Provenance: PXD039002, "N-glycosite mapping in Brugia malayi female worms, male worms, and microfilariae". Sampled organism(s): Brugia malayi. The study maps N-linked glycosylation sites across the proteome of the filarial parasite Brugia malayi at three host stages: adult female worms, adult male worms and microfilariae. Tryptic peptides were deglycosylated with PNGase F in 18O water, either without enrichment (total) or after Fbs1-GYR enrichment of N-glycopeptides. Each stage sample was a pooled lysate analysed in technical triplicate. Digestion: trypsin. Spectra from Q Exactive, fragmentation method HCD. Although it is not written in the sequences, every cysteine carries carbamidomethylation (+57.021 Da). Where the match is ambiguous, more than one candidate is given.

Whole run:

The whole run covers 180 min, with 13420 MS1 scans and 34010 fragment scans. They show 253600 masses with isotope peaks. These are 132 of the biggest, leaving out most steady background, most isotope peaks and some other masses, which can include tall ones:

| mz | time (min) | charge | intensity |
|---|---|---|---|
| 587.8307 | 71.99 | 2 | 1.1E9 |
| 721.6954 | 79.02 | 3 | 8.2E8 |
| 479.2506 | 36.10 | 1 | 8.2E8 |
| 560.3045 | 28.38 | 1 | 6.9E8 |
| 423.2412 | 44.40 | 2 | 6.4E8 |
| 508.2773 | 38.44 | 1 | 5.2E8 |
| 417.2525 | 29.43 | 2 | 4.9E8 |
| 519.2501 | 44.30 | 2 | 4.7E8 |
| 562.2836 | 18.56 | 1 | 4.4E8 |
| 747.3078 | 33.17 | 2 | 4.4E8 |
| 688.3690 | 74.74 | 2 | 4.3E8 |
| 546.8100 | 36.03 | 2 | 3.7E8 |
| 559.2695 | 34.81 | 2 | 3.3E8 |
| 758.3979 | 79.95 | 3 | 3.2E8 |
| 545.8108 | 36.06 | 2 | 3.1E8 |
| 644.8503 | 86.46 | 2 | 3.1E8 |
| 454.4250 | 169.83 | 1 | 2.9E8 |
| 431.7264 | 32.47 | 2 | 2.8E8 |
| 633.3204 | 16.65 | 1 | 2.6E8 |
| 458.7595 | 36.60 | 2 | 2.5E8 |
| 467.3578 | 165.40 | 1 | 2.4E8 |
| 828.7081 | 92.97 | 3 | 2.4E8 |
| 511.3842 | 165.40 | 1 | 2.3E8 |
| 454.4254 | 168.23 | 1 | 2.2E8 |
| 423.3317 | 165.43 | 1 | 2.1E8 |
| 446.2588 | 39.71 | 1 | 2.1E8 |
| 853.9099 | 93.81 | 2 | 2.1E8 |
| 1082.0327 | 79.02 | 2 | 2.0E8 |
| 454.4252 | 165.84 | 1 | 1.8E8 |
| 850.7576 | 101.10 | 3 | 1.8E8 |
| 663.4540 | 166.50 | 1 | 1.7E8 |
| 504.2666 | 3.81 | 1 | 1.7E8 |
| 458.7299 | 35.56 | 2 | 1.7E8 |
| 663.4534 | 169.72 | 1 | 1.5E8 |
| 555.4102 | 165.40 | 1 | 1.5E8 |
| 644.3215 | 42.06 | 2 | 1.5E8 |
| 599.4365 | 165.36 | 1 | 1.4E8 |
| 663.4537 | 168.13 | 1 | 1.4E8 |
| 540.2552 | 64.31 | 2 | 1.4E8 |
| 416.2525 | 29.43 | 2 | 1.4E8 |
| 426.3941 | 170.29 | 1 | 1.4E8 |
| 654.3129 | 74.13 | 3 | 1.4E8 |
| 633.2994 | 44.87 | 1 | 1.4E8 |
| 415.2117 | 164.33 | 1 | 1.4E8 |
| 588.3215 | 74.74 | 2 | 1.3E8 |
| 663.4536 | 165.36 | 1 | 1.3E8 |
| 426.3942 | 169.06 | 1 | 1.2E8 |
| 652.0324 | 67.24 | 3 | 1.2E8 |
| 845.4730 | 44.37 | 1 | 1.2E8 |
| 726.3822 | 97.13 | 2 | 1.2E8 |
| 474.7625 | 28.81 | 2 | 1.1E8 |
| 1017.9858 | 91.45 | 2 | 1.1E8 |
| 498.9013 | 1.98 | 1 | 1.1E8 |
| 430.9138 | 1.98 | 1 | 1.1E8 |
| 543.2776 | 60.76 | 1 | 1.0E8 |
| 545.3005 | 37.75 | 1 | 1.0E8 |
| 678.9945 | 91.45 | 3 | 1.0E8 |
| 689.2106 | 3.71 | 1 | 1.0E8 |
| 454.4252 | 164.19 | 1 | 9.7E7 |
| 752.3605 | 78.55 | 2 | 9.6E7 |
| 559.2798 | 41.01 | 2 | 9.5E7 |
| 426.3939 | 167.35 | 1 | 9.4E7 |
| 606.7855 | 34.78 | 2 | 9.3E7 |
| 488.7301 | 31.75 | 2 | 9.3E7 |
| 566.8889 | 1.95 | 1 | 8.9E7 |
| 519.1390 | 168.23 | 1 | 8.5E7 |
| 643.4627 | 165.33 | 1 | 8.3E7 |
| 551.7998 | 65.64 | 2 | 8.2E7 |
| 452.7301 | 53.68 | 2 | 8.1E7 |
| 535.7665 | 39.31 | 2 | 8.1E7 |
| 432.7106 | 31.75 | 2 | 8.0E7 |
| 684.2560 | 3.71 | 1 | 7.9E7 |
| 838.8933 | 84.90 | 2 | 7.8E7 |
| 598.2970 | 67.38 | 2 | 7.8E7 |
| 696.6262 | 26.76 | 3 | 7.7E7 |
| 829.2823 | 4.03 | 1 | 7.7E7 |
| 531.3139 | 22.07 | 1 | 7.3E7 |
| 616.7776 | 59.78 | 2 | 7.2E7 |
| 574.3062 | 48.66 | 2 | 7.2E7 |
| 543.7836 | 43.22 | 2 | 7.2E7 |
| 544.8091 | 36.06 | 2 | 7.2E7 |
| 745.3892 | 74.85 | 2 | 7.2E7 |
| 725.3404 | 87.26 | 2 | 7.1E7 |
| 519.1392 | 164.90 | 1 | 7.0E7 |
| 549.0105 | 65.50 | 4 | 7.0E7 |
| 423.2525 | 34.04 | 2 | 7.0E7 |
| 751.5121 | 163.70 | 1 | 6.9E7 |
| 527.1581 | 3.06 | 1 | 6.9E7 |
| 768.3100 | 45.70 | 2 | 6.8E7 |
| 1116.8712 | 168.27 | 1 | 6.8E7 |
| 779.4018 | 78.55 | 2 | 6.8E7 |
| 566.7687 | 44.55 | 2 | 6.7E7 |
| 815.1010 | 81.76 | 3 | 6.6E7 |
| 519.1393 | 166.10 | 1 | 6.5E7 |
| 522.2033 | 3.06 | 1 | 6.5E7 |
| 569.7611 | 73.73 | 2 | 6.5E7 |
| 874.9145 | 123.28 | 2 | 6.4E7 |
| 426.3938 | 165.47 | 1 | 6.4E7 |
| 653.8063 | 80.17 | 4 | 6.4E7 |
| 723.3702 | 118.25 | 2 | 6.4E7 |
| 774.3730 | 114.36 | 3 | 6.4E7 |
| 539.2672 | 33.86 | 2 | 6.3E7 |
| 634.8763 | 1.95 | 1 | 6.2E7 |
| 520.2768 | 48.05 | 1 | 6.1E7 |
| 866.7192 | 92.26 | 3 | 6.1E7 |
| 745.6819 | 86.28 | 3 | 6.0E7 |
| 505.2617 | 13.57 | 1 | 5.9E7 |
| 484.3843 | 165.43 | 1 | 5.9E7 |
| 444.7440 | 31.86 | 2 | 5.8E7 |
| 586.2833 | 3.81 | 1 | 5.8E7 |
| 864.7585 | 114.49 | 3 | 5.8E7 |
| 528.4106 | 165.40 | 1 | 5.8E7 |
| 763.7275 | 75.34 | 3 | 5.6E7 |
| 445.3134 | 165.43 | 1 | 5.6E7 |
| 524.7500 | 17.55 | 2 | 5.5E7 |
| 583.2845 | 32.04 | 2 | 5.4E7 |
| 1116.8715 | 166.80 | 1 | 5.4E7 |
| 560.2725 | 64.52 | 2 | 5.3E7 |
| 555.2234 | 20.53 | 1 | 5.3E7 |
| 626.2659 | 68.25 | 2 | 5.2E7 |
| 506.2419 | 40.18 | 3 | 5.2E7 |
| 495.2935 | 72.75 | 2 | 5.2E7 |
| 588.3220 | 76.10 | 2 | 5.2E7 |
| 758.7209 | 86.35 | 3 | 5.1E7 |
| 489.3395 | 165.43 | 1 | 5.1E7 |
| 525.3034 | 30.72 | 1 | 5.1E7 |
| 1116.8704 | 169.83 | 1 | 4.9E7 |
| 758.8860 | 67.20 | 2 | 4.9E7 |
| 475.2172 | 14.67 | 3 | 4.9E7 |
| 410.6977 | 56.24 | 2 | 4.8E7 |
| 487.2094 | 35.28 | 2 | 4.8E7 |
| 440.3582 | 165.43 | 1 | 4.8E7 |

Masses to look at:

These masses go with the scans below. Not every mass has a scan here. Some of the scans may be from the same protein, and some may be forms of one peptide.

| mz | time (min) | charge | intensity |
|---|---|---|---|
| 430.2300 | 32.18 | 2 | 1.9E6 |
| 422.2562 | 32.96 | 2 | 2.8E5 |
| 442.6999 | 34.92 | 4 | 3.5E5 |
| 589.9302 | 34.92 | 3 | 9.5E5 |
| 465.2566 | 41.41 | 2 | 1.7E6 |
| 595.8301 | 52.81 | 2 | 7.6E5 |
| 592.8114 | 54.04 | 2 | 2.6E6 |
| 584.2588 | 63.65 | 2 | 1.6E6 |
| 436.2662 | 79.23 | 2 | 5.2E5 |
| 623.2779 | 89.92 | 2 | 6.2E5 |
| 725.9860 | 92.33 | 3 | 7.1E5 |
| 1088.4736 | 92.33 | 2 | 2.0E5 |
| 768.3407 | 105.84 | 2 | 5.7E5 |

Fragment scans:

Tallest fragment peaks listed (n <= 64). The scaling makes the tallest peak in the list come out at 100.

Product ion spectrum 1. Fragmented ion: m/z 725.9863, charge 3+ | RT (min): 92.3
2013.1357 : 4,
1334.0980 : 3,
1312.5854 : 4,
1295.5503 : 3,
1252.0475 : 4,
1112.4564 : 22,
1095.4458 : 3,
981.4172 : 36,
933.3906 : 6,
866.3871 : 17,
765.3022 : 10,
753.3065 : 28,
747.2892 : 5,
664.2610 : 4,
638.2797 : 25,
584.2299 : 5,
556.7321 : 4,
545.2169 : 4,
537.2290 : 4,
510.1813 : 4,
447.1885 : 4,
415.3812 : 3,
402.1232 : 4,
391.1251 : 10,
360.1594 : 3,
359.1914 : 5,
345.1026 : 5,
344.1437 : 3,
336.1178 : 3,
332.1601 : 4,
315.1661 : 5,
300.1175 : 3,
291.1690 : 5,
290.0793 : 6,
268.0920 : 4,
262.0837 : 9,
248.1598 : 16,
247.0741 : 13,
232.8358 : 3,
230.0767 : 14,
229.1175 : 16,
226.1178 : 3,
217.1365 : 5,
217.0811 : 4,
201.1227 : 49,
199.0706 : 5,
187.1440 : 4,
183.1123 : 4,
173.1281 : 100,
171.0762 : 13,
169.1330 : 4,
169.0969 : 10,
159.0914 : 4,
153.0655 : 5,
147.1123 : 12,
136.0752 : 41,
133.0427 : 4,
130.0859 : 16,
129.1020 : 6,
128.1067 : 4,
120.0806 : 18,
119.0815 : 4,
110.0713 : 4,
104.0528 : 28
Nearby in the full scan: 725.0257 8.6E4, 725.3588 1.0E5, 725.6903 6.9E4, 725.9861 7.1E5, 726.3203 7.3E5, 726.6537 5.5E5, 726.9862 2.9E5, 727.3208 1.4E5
Interpretation: SINDDGYVSLMDLDTCETK
Estimated probability: 99%
Lower-ranked matches: none
Explained peaks: 104.0528 is imm(M); 129.1020 is y1-H2O; 130.0859 is y1-NH3; 133.0427 is imm(C(cam)); 136.0752 is imm(Y); 147.1123 is y1; 173.1281 is a2; 183.1123 is b2-H2O; 199.0706 is internal DT-H2O; 201.1227 is b2; 217.0811 is internal DT; 229.1175 is internal DL; 230.0767 is internal ND; 247.0741 is internal MD; 248.1598 is y2; 262.0837 is internal TC; 290.0793 is internal CE; 315.1661 is b3; 332.1601 is internal SLM; 336.1178 is internal DGY; 344.1437 is internal DLD; 345.1026 is internal NDD; 359.1914 is y3-H2O; 360.1594 is internal LMD; 391.1251 is internal TCE; 402.1232 is internal NDDG; 447.1885 is internal SLMD; 537.2290 is y4; 545.2169 is b5; 556.7321 is y9++; 584.2299 is b6-H2O; 638.2797 is y5; 747.2892 is b7-H2O; 753.3065 is y6; 765.3022 is b7; 866.3871 is y7; 933.3906 is b9-H2O; 981.4172 is y8; 1112.4564 is y9; 1295.5503 is y11-NH3

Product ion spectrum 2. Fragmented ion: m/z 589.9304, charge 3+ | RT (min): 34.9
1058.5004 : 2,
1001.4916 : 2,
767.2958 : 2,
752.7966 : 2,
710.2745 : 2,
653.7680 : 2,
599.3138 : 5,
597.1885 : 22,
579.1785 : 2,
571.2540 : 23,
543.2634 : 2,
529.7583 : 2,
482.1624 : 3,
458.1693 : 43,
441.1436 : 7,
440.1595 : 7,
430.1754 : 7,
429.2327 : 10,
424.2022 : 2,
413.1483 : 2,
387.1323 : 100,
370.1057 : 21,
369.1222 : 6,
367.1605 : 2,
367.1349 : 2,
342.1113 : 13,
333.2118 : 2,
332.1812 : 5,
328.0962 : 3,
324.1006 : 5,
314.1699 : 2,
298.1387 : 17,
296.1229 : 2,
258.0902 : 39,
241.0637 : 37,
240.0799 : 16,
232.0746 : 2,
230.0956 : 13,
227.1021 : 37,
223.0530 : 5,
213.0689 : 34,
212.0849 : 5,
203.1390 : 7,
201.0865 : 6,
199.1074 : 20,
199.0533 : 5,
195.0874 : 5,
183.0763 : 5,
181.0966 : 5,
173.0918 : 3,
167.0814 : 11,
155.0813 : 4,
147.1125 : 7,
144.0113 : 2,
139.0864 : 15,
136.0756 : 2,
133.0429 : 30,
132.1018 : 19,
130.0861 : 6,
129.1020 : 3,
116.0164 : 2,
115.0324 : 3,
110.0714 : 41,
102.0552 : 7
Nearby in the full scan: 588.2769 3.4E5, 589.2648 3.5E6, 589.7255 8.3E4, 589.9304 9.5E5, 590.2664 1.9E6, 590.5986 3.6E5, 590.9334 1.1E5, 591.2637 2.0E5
Interpretation: HGGDDDLGSSDIHESVK
Estimated probability: 90%
Lower-ranked matches: none
Explained peaks: 102.0552 is imm(E); 110.0714 is imm(H); 129.1020 is y1-H2O; 130.0861 is y1-NH3; 147.1125 is y1; 195.0874 is b2; 333.2118 is y3; 367.1349 is b4; 482.1624 is b5; 529.7583 is y10++; 579.1785 is b6-H2O; 597.1885 is b6; 599.3138 is y5; 653.7680 is b13++; 710.2745 is b7; 752.7966 is b15-H2O++; 767.2958 is b8; 1001.4916 is y9; 1058.5004 is y10

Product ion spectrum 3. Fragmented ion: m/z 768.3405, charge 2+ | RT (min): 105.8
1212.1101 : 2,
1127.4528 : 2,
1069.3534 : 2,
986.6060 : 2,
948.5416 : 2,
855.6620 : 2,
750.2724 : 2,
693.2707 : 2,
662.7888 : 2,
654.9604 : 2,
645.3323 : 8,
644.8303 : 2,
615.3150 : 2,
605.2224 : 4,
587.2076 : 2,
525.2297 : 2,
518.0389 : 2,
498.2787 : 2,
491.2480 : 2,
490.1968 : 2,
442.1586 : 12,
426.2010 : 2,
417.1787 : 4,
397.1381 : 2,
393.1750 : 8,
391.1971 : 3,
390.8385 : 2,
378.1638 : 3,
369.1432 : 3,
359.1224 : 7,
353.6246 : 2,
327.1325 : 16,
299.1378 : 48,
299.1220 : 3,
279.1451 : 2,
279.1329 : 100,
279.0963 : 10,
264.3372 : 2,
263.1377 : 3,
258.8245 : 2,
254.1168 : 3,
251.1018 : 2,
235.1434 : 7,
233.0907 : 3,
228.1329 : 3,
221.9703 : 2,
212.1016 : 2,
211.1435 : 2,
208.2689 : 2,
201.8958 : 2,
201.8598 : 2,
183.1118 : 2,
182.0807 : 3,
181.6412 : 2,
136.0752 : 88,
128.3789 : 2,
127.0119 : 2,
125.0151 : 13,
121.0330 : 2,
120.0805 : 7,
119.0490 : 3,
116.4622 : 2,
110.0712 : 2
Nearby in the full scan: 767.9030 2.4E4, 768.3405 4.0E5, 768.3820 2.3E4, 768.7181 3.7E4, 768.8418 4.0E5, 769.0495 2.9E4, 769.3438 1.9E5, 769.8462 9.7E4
Interpretation: YYYYDYVLNPY
Estimated probability: 95%
Lower-ranked matches: none
Explained peaks: 136.0752 is imm(Y); 182.0807 is y1; 212.1016 is internal NP; 228.1329 is internal LN; 235.1434 is internal YV-CO; 251.1018 is internal YD-CO; 263.1377 is internal YV; 279.0963 is internal YD; 279.1329 is y2; 299.1378 is a2; 327.1325 is b2; 378.1638 is internal DYV; 393.1750 is y3; 442.1586 is internal YYD; 490.1968 is b3; 491.2480 is internal DYVL; 605.2224 is internal YYYD; 750.2724 is b5-H2O

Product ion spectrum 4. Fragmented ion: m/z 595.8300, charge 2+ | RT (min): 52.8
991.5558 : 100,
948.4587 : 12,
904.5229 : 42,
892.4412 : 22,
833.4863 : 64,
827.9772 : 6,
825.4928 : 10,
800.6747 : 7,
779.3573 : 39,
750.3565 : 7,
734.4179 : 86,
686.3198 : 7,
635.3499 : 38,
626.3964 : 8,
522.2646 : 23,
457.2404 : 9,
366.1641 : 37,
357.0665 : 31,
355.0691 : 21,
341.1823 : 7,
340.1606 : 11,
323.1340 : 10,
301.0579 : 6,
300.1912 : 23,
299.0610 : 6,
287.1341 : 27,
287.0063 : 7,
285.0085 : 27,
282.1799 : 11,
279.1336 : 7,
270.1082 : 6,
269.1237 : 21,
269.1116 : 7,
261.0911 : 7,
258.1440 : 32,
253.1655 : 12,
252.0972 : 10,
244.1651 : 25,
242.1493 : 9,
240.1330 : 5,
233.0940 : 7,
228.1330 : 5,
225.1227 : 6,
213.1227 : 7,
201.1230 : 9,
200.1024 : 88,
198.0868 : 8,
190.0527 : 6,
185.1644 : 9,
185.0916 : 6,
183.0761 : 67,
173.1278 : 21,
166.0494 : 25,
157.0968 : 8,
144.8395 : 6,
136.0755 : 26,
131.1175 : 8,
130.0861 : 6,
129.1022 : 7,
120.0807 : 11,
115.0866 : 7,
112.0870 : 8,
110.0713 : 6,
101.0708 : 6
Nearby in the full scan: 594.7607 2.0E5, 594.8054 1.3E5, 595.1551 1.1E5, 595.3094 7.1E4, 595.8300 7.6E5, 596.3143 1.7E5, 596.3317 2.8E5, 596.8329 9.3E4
Interpretation: AQSAVVLRPSY
Estimated probability: 99%
Lower-ranked matches: none
Explained peaks: 101.0708 is imm(Q); 112.0870 is imm(R-NH3); 136.0755 is imm(Y); 157.0968 is internal PS-CO; 183.0761 is b2-NH3; 185.0916 is internal PS; 200.1024 is b2; 240.1330 is internal SAV-H2O; 258.1440 is internal SAV; 269.1116 is y2; 269.1237 is b3-H2O; 270.1082 is b3-NH3; 287.1341 is b3; 340.1606 is b4-H2O; 366.1641 is y3; 457.2404 is b5; 522.2646 is y4; 635.3499 is y5; 734.4179 is y6; 825.4928 is b8; 833.4863 is y7; 904.5229 is y8; 991.5558 is y9

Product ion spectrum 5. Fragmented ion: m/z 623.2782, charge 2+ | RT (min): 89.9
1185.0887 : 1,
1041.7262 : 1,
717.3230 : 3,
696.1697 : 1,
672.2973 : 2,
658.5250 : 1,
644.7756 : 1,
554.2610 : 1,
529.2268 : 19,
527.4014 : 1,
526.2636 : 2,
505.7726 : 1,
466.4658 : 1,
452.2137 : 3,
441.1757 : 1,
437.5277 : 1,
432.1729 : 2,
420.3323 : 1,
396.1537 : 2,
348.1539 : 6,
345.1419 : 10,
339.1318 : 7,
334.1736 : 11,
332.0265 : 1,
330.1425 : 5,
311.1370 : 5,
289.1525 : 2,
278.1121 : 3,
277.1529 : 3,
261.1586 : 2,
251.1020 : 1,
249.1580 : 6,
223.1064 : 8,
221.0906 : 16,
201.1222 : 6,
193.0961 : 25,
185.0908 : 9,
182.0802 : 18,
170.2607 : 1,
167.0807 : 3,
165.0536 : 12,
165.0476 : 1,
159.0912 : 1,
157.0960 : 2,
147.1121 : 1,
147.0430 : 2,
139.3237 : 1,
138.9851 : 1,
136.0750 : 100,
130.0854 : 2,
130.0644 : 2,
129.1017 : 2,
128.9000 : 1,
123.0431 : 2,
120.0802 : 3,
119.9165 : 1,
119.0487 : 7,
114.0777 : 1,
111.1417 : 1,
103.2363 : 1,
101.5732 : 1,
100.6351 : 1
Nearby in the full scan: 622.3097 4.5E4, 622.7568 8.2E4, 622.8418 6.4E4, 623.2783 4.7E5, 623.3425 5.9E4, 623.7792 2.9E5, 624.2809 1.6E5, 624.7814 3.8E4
Interpretation: GYLYGYPSYY
Estimated probability: 99%
Lower-ranked matches: none
Explained peaks: 136.0750 is imm(Y); 157.0960 is internal PS-CO; 167.0807 is internal PS-H2O; 182.0802 is y1; 185.0908 is internal PS; 193.0961 is a2; 221.0906 is b2; 223.1064 is internal SY-CO; 249.1580 is internal YL-CO; 251.1020 is internal SY; 277.1529 is internal YL; 330.1425 is internal YPS-H2O; 334.1736 is b3; 345.1419 is y2; 348.1539 is internal YPS; 432.1729 is y3; 526.2636 is a5; 529.2268 is y4; 554.2610 is b5; 717.3230 is b6

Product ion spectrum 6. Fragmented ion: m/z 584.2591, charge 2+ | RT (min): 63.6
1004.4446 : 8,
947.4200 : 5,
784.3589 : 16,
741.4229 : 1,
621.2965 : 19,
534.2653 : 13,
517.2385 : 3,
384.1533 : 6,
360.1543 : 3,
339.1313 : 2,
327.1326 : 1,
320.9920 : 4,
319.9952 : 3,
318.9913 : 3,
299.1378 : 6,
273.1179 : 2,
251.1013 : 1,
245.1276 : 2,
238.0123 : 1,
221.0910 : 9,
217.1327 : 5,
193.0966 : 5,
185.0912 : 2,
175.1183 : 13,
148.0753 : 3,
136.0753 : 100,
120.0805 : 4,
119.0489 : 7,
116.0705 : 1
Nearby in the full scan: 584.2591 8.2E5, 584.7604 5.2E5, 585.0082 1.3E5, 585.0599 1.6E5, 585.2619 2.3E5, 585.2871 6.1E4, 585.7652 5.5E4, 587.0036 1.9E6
Interpretation: YGYYSPFDR
Estimated probability: 99%
Lower-ranked matches: none
Explained peaks: 120.0805 is imm(F); 136.0753 is imm(Y); 175.1183 is y1; 185.0912 is internal SP; 193.0966 is a2; 217.1327 is internal PF-CO; 221.0910 is b2; 245.1276 is internal PF; 251.1013 is internal YS; 273.1179 is y2-NH3; 299.1378 is internal YY-CO; 327.1326 is internal YY; 360.1543 is internal PFD; 384.1533 is b3; 517.2385 is y4-NH3; 534.2653 is y4; 621.2965 is y5; 784.3589 is y6; 947.4200 is y7; 1004.4446 is y8

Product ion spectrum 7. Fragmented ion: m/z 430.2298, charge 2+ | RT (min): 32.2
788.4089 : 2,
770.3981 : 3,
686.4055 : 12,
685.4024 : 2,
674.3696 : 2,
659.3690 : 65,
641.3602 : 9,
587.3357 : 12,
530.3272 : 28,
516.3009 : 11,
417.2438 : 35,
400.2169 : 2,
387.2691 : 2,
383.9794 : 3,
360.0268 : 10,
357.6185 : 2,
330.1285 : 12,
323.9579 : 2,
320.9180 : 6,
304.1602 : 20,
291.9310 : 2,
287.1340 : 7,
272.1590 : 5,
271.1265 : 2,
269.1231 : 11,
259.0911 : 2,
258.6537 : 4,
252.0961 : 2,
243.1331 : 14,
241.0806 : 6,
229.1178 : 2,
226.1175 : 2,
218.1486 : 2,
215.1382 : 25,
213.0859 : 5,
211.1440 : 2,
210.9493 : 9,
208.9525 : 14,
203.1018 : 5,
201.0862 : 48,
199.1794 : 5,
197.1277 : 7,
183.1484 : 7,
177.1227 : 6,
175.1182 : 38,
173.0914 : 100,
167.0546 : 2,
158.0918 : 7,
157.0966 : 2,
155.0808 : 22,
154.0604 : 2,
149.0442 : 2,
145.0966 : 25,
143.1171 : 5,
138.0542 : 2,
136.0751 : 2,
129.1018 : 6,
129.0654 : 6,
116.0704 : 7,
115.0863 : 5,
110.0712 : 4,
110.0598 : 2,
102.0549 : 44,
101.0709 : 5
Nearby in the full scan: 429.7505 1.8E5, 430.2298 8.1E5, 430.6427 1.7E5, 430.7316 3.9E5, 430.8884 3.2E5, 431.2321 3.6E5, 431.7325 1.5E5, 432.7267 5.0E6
Interpretation: AEEIIER
Estimated probability: 99%
Lower-ranked matches: none
Explained peaks: 102.0549 is imm(E); 158.0918 is y1-NH3; 173.0914 is a2; 175.1182 is y1; 201.0862 is b2; 215.1382 is internal EI-CO; 241.0806 is internal EE-H2O; 243.1331 is internal EI; 259.0911 is internal EE; 287.1340 is y2-NH3; 304.1602 is y2; 330.1285 is b3; 400.2169 is y3-NH3; 417.2438 is y3; 530.3272 is y4; 641.3602 is y5-H2O; 659.3690 is y5; 770.3981 is y6-H2O; 788.4089 is y6

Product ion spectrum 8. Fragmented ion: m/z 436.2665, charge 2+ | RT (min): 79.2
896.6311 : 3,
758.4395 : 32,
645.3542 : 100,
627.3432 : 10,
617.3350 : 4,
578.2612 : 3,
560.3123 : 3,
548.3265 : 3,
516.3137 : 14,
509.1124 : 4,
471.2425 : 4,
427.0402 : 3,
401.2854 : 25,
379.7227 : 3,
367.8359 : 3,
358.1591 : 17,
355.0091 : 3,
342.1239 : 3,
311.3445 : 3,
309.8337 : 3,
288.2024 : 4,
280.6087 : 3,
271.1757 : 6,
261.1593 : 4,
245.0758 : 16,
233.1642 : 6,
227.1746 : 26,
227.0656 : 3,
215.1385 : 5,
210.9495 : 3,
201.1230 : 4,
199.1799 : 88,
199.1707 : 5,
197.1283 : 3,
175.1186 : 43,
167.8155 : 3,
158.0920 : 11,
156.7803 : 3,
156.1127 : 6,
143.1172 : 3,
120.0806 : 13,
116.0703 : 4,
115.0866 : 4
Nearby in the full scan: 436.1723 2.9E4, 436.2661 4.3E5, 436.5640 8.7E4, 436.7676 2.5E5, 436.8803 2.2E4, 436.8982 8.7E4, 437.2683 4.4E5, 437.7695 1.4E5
Interpretation: LLEDLLR
Estimated probability: 35%
Lower-ranked matches: LLEDLIR, 30%; ILEDLIR, 30%
Leucine and isoleucine cannot be told apart here.
Explained peaks, taking the likeliest candidate: 158.0920 is y1-NH3; 175.1186 is y1; 199.1799 is a2; 227.0656 is internal ED-H2O; 227.1746 is b2; 245.0758 is internal ED; 271.1757 is y2-NH3; 288.2024 is y2; 358.1591 is internal LED; 379.7227 is y6++; 401.2854 is y3; 471.2425 is b4; 516.3137 is y4; 627.3432 is y5-H2O; 645.3542 is y5; 758.4395 is y6

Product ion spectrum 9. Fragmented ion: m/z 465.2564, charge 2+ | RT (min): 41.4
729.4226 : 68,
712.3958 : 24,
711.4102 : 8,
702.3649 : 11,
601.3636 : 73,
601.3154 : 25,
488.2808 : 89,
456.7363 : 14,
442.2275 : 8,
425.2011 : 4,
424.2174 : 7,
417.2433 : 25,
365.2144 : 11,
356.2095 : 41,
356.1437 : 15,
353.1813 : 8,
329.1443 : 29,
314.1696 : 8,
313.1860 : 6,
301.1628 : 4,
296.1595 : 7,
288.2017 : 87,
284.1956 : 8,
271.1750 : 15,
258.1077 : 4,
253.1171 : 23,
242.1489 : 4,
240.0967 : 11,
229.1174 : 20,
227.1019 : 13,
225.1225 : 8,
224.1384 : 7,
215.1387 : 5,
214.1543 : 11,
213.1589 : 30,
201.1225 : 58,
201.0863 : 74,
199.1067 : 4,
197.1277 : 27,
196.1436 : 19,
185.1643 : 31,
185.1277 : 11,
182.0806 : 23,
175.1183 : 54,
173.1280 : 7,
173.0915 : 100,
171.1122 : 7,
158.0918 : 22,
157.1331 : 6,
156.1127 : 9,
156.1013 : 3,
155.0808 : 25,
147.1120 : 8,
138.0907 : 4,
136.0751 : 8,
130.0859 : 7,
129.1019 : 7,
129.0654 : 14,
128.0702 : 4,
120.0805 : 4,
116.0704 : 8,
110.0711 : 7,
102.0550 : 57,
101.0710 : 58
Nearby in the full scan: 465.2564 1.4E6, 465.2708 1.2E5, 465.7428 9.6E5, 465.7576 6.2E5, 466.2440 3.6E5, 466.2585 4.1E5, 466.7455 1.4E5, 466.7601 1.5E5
Interpretation: AEQLAEIR
Estimated probability: 99%
Lower-ranked matches: none
Explained peaks: 101.0710 is imm(Q); 102.0550 is imm(E); 157.1331 is internal LA-CO; 158.0918 is y1-NH3; 173.0915 is a2; 175.1183 is y1; 185.1277 is internal LA; 201.0863 is b2; 214.1543 is internal QL-CO; 240.0967 is internal EQ-H2O; 242.1489 is internal QL; 258.1077 is internal EQ; 271.1750 is y2-NH3; 288.2017 is y2; 296.1595 is internal LAE-H2O; 313.1860 is internal QLA; 314.1696 is internal LAE; 329.1443 is b3; 356.2095 is y6-H2O++; 365.2144 is y6++; 417.2433 is y3; 424.2174 is b4-H2O; 425.2011 is b4-NH3; 442.2275 is b4; 456.7363 is parent-NH3++; 488.2808 is y4; 601.3636 is y5; 711.4102 is y6-H2O; 712.3958 is y6-NH3; 729.4226 is y6

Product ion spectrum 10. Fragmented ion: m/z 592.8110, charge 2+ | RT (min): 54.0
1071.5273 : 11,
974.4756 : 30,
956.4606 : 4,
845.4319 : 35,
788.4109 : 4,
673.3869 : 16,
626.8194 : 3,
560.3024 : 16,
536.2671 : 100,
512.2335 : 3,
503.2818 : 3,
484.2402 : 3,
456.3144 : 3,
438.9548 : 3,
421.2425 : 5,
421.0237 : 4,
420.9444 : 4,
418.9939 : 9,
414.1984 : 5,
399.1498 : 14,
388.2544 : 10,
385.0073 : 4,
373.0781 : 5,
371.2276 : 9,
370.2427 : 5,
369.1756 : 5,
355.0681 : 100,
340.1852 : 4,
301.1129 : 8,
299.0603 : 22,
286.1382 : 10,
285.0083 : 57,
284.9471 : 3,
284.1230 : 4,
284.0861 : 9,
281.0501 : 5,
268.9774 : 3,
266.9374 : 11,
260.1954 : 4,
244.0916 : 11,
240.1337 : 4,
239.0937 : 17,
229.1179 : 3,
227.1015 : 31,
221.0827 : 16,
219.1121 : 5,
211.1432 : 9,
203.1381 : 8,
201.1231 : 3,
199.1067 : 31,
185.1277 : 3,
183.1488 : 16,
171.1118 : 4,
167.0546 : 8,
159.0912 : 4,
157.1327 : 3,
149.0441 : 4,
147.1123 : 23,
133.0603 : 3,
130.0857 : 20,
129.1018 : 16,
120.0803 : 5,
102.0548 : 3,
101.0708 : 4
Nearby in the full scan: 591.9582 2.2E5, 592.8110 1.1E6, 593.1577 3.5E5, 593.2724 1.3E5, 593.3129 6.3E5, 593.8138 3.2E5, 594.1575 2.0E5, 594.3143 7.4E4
Interpretation: LPEGDLGDQIK
Estimated probability: 99%
Lower-ranked matches: none
Explained peaks: 101.0708 is imm(Q); 102.0548 is imm(E); 129.1018 is y1-H2O; 130.0857 is y1-NH3; 147.1123 is y1; 183.1488 is a2; 211.1432 is b2; 260.1954 is y2; 284.1230 is internal PEG; 286.1382 is internal GDL; 301.1129 is internal GDQ; 340.1852 is b3; 370.2427 is y3-H2O; 371.2276 is y3-NH3; 388.2544 is y3; 399.1498 is internal PEGD; 414.1984 is internal LGDQ; 484.2402 is a5; 503.2818 is y4; 512.2335 is b5; 536.2671 is y10++; 560.3024 is y5; 673.3869 is y6; 788.4109 is y7; 845.4319 is y8; 956.4606 is y9-H2O; 974.4756 is y9; 1071.5273 is y10

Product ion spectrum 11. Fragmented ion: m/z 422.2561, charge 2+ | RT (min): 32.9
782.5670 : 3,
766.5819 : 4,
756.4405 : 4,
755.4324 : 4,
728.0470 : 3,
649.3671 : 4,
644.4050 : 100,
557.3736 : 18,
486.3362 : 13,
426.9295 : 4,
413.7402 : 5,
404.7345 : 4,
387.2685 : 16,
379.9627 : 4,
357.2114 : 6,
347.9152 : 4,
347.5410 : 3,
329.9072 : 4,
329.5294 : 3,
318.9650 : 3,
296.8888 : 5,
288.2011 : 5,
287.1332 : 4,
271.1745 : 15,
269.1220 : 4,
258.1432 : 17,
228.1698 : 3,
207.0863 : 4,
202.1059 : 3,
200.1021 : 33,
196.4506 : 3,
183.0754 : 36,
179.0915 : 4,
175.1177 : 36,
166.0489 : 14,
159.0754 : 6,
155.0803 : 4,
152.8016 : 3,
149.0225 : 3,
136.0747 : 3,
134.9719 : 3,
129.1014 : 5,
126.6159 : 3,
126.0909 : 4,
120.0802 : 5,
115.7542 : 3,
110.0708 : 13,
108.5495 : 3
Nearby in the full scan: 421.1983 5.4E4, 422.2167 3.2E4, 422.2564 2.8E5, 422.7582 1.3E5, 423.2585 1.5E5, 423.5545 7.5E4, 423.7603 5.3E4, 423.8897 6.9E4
Against scan 4, the neutral mass is about 347.15 Da lighter. Recurring here: scan 4's b2 and b3. Moved by the same mass: scan 4's y4 to 175.1177 (y1 here), y5 to 288.2011 (y2 here), y6 to 387.2685 (y3 here), y7 to 486.3362 (y4 here), y8 to 557.3736 (y5 here).
Interpretation: AQSAVVLR
Estimated probability: 99%
Lower-ranked matches: none
Explained peaks: 159.0754 is internal SA; 175.1177 is y1; 183.0754 is b2-NH3; 200.1021 is b2; 258.1432 is internal SAV; 269.1220 is b3-H2O; 271.1745 is y2-NH3; 287.1332 is b3; 288.2011 is y2; 357.2114 is internal SAVV; 387.2685 is y3; 413.7402 is parent-NH3++; 486.3362 is y4; 557.3736 is y5; 644.4050 is y6; 755.4324 is y7-NH3

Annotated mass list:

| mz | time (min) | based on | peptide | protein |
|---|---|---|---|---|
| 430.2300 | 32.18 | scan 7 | AEEIIER | 60S ribosomal protein L11, putative (A0A0J9Y7T7) |
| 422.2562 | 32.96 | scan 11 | AQSAVVLR | Bm9618 (A0A0H5S5G3) |
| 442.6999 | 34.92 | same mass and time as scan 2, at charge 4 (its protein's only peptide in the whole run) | HGGDDDLGSSDIHESVK | bma-hrpk-1.2 (rests on one peptide) |
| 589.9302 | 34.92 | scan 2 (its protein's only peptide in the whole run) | HGGDDDLGSSDIHESVK | bma-hrpk-1.2 (rests on one peptide) |
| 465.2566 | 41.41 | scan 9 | AEQLAEIR | 60S ribosomal protein L11, putative (A0A0J9Y7T7) |
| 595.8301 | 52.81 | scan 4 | AQSAVVLRPSY | Bm9618 (A0A0H5S5G3) |
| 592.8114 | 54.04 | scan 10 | LPEGDLGDQIK | Eukaryotic translation initiation factor 5A (A0A1I9GCK2) |
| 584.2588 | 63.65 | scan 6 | YGYYSPFDR | Bm9618 (A0A0H5S5G3) |
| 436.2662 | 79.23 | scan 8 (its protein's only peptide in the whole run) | LLEDLLR (I or L uncertain) | Mitochondrial fission 1 protein (A0A0H5S2I6) (rests on one peptide) |
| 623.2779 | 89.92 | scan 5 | GYLYGYPSYY | Bm9618 (A0A0H5S5G3) |
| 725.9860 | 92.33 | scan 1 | SINDDGYVSLMDLDTCETK | Eukaryotic translation initiation factor 5A (A0A1I9GCK2) |
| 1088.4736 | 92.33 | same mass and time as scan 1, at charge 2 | SINDDGYVSLMDLDTCETK | Eukaryotic translation initiation factor 5A (A0A1I9GCK2) |
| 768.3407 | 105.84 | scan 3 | YYYYDYVLNPY | Bm9618 (A0A0H5S5G3) |

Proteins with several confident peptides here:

- Scans 1 and 10: 2 peptides of Eukaryotic translation initiation factor 5A (Bm5596, A0A1I9GCK2). These scans cover residues 96-114 and 119-129 of its 164 residues.
- Scans 3, 4, 5, 6 and 11: 5 peptides of Bm9618 (Bm9618, A0A0H5S5G3). These scans cover residues 17-27, 85-95, 110-119 and 142-150 of its 181 residues.
- Scans 7 and 9: 2 peptides of 60S ribosomal protein L11, putative (Bm13718, A0A0J9Y7T7). These scans cover residues 4-11 and 86-92 of its 195 residues.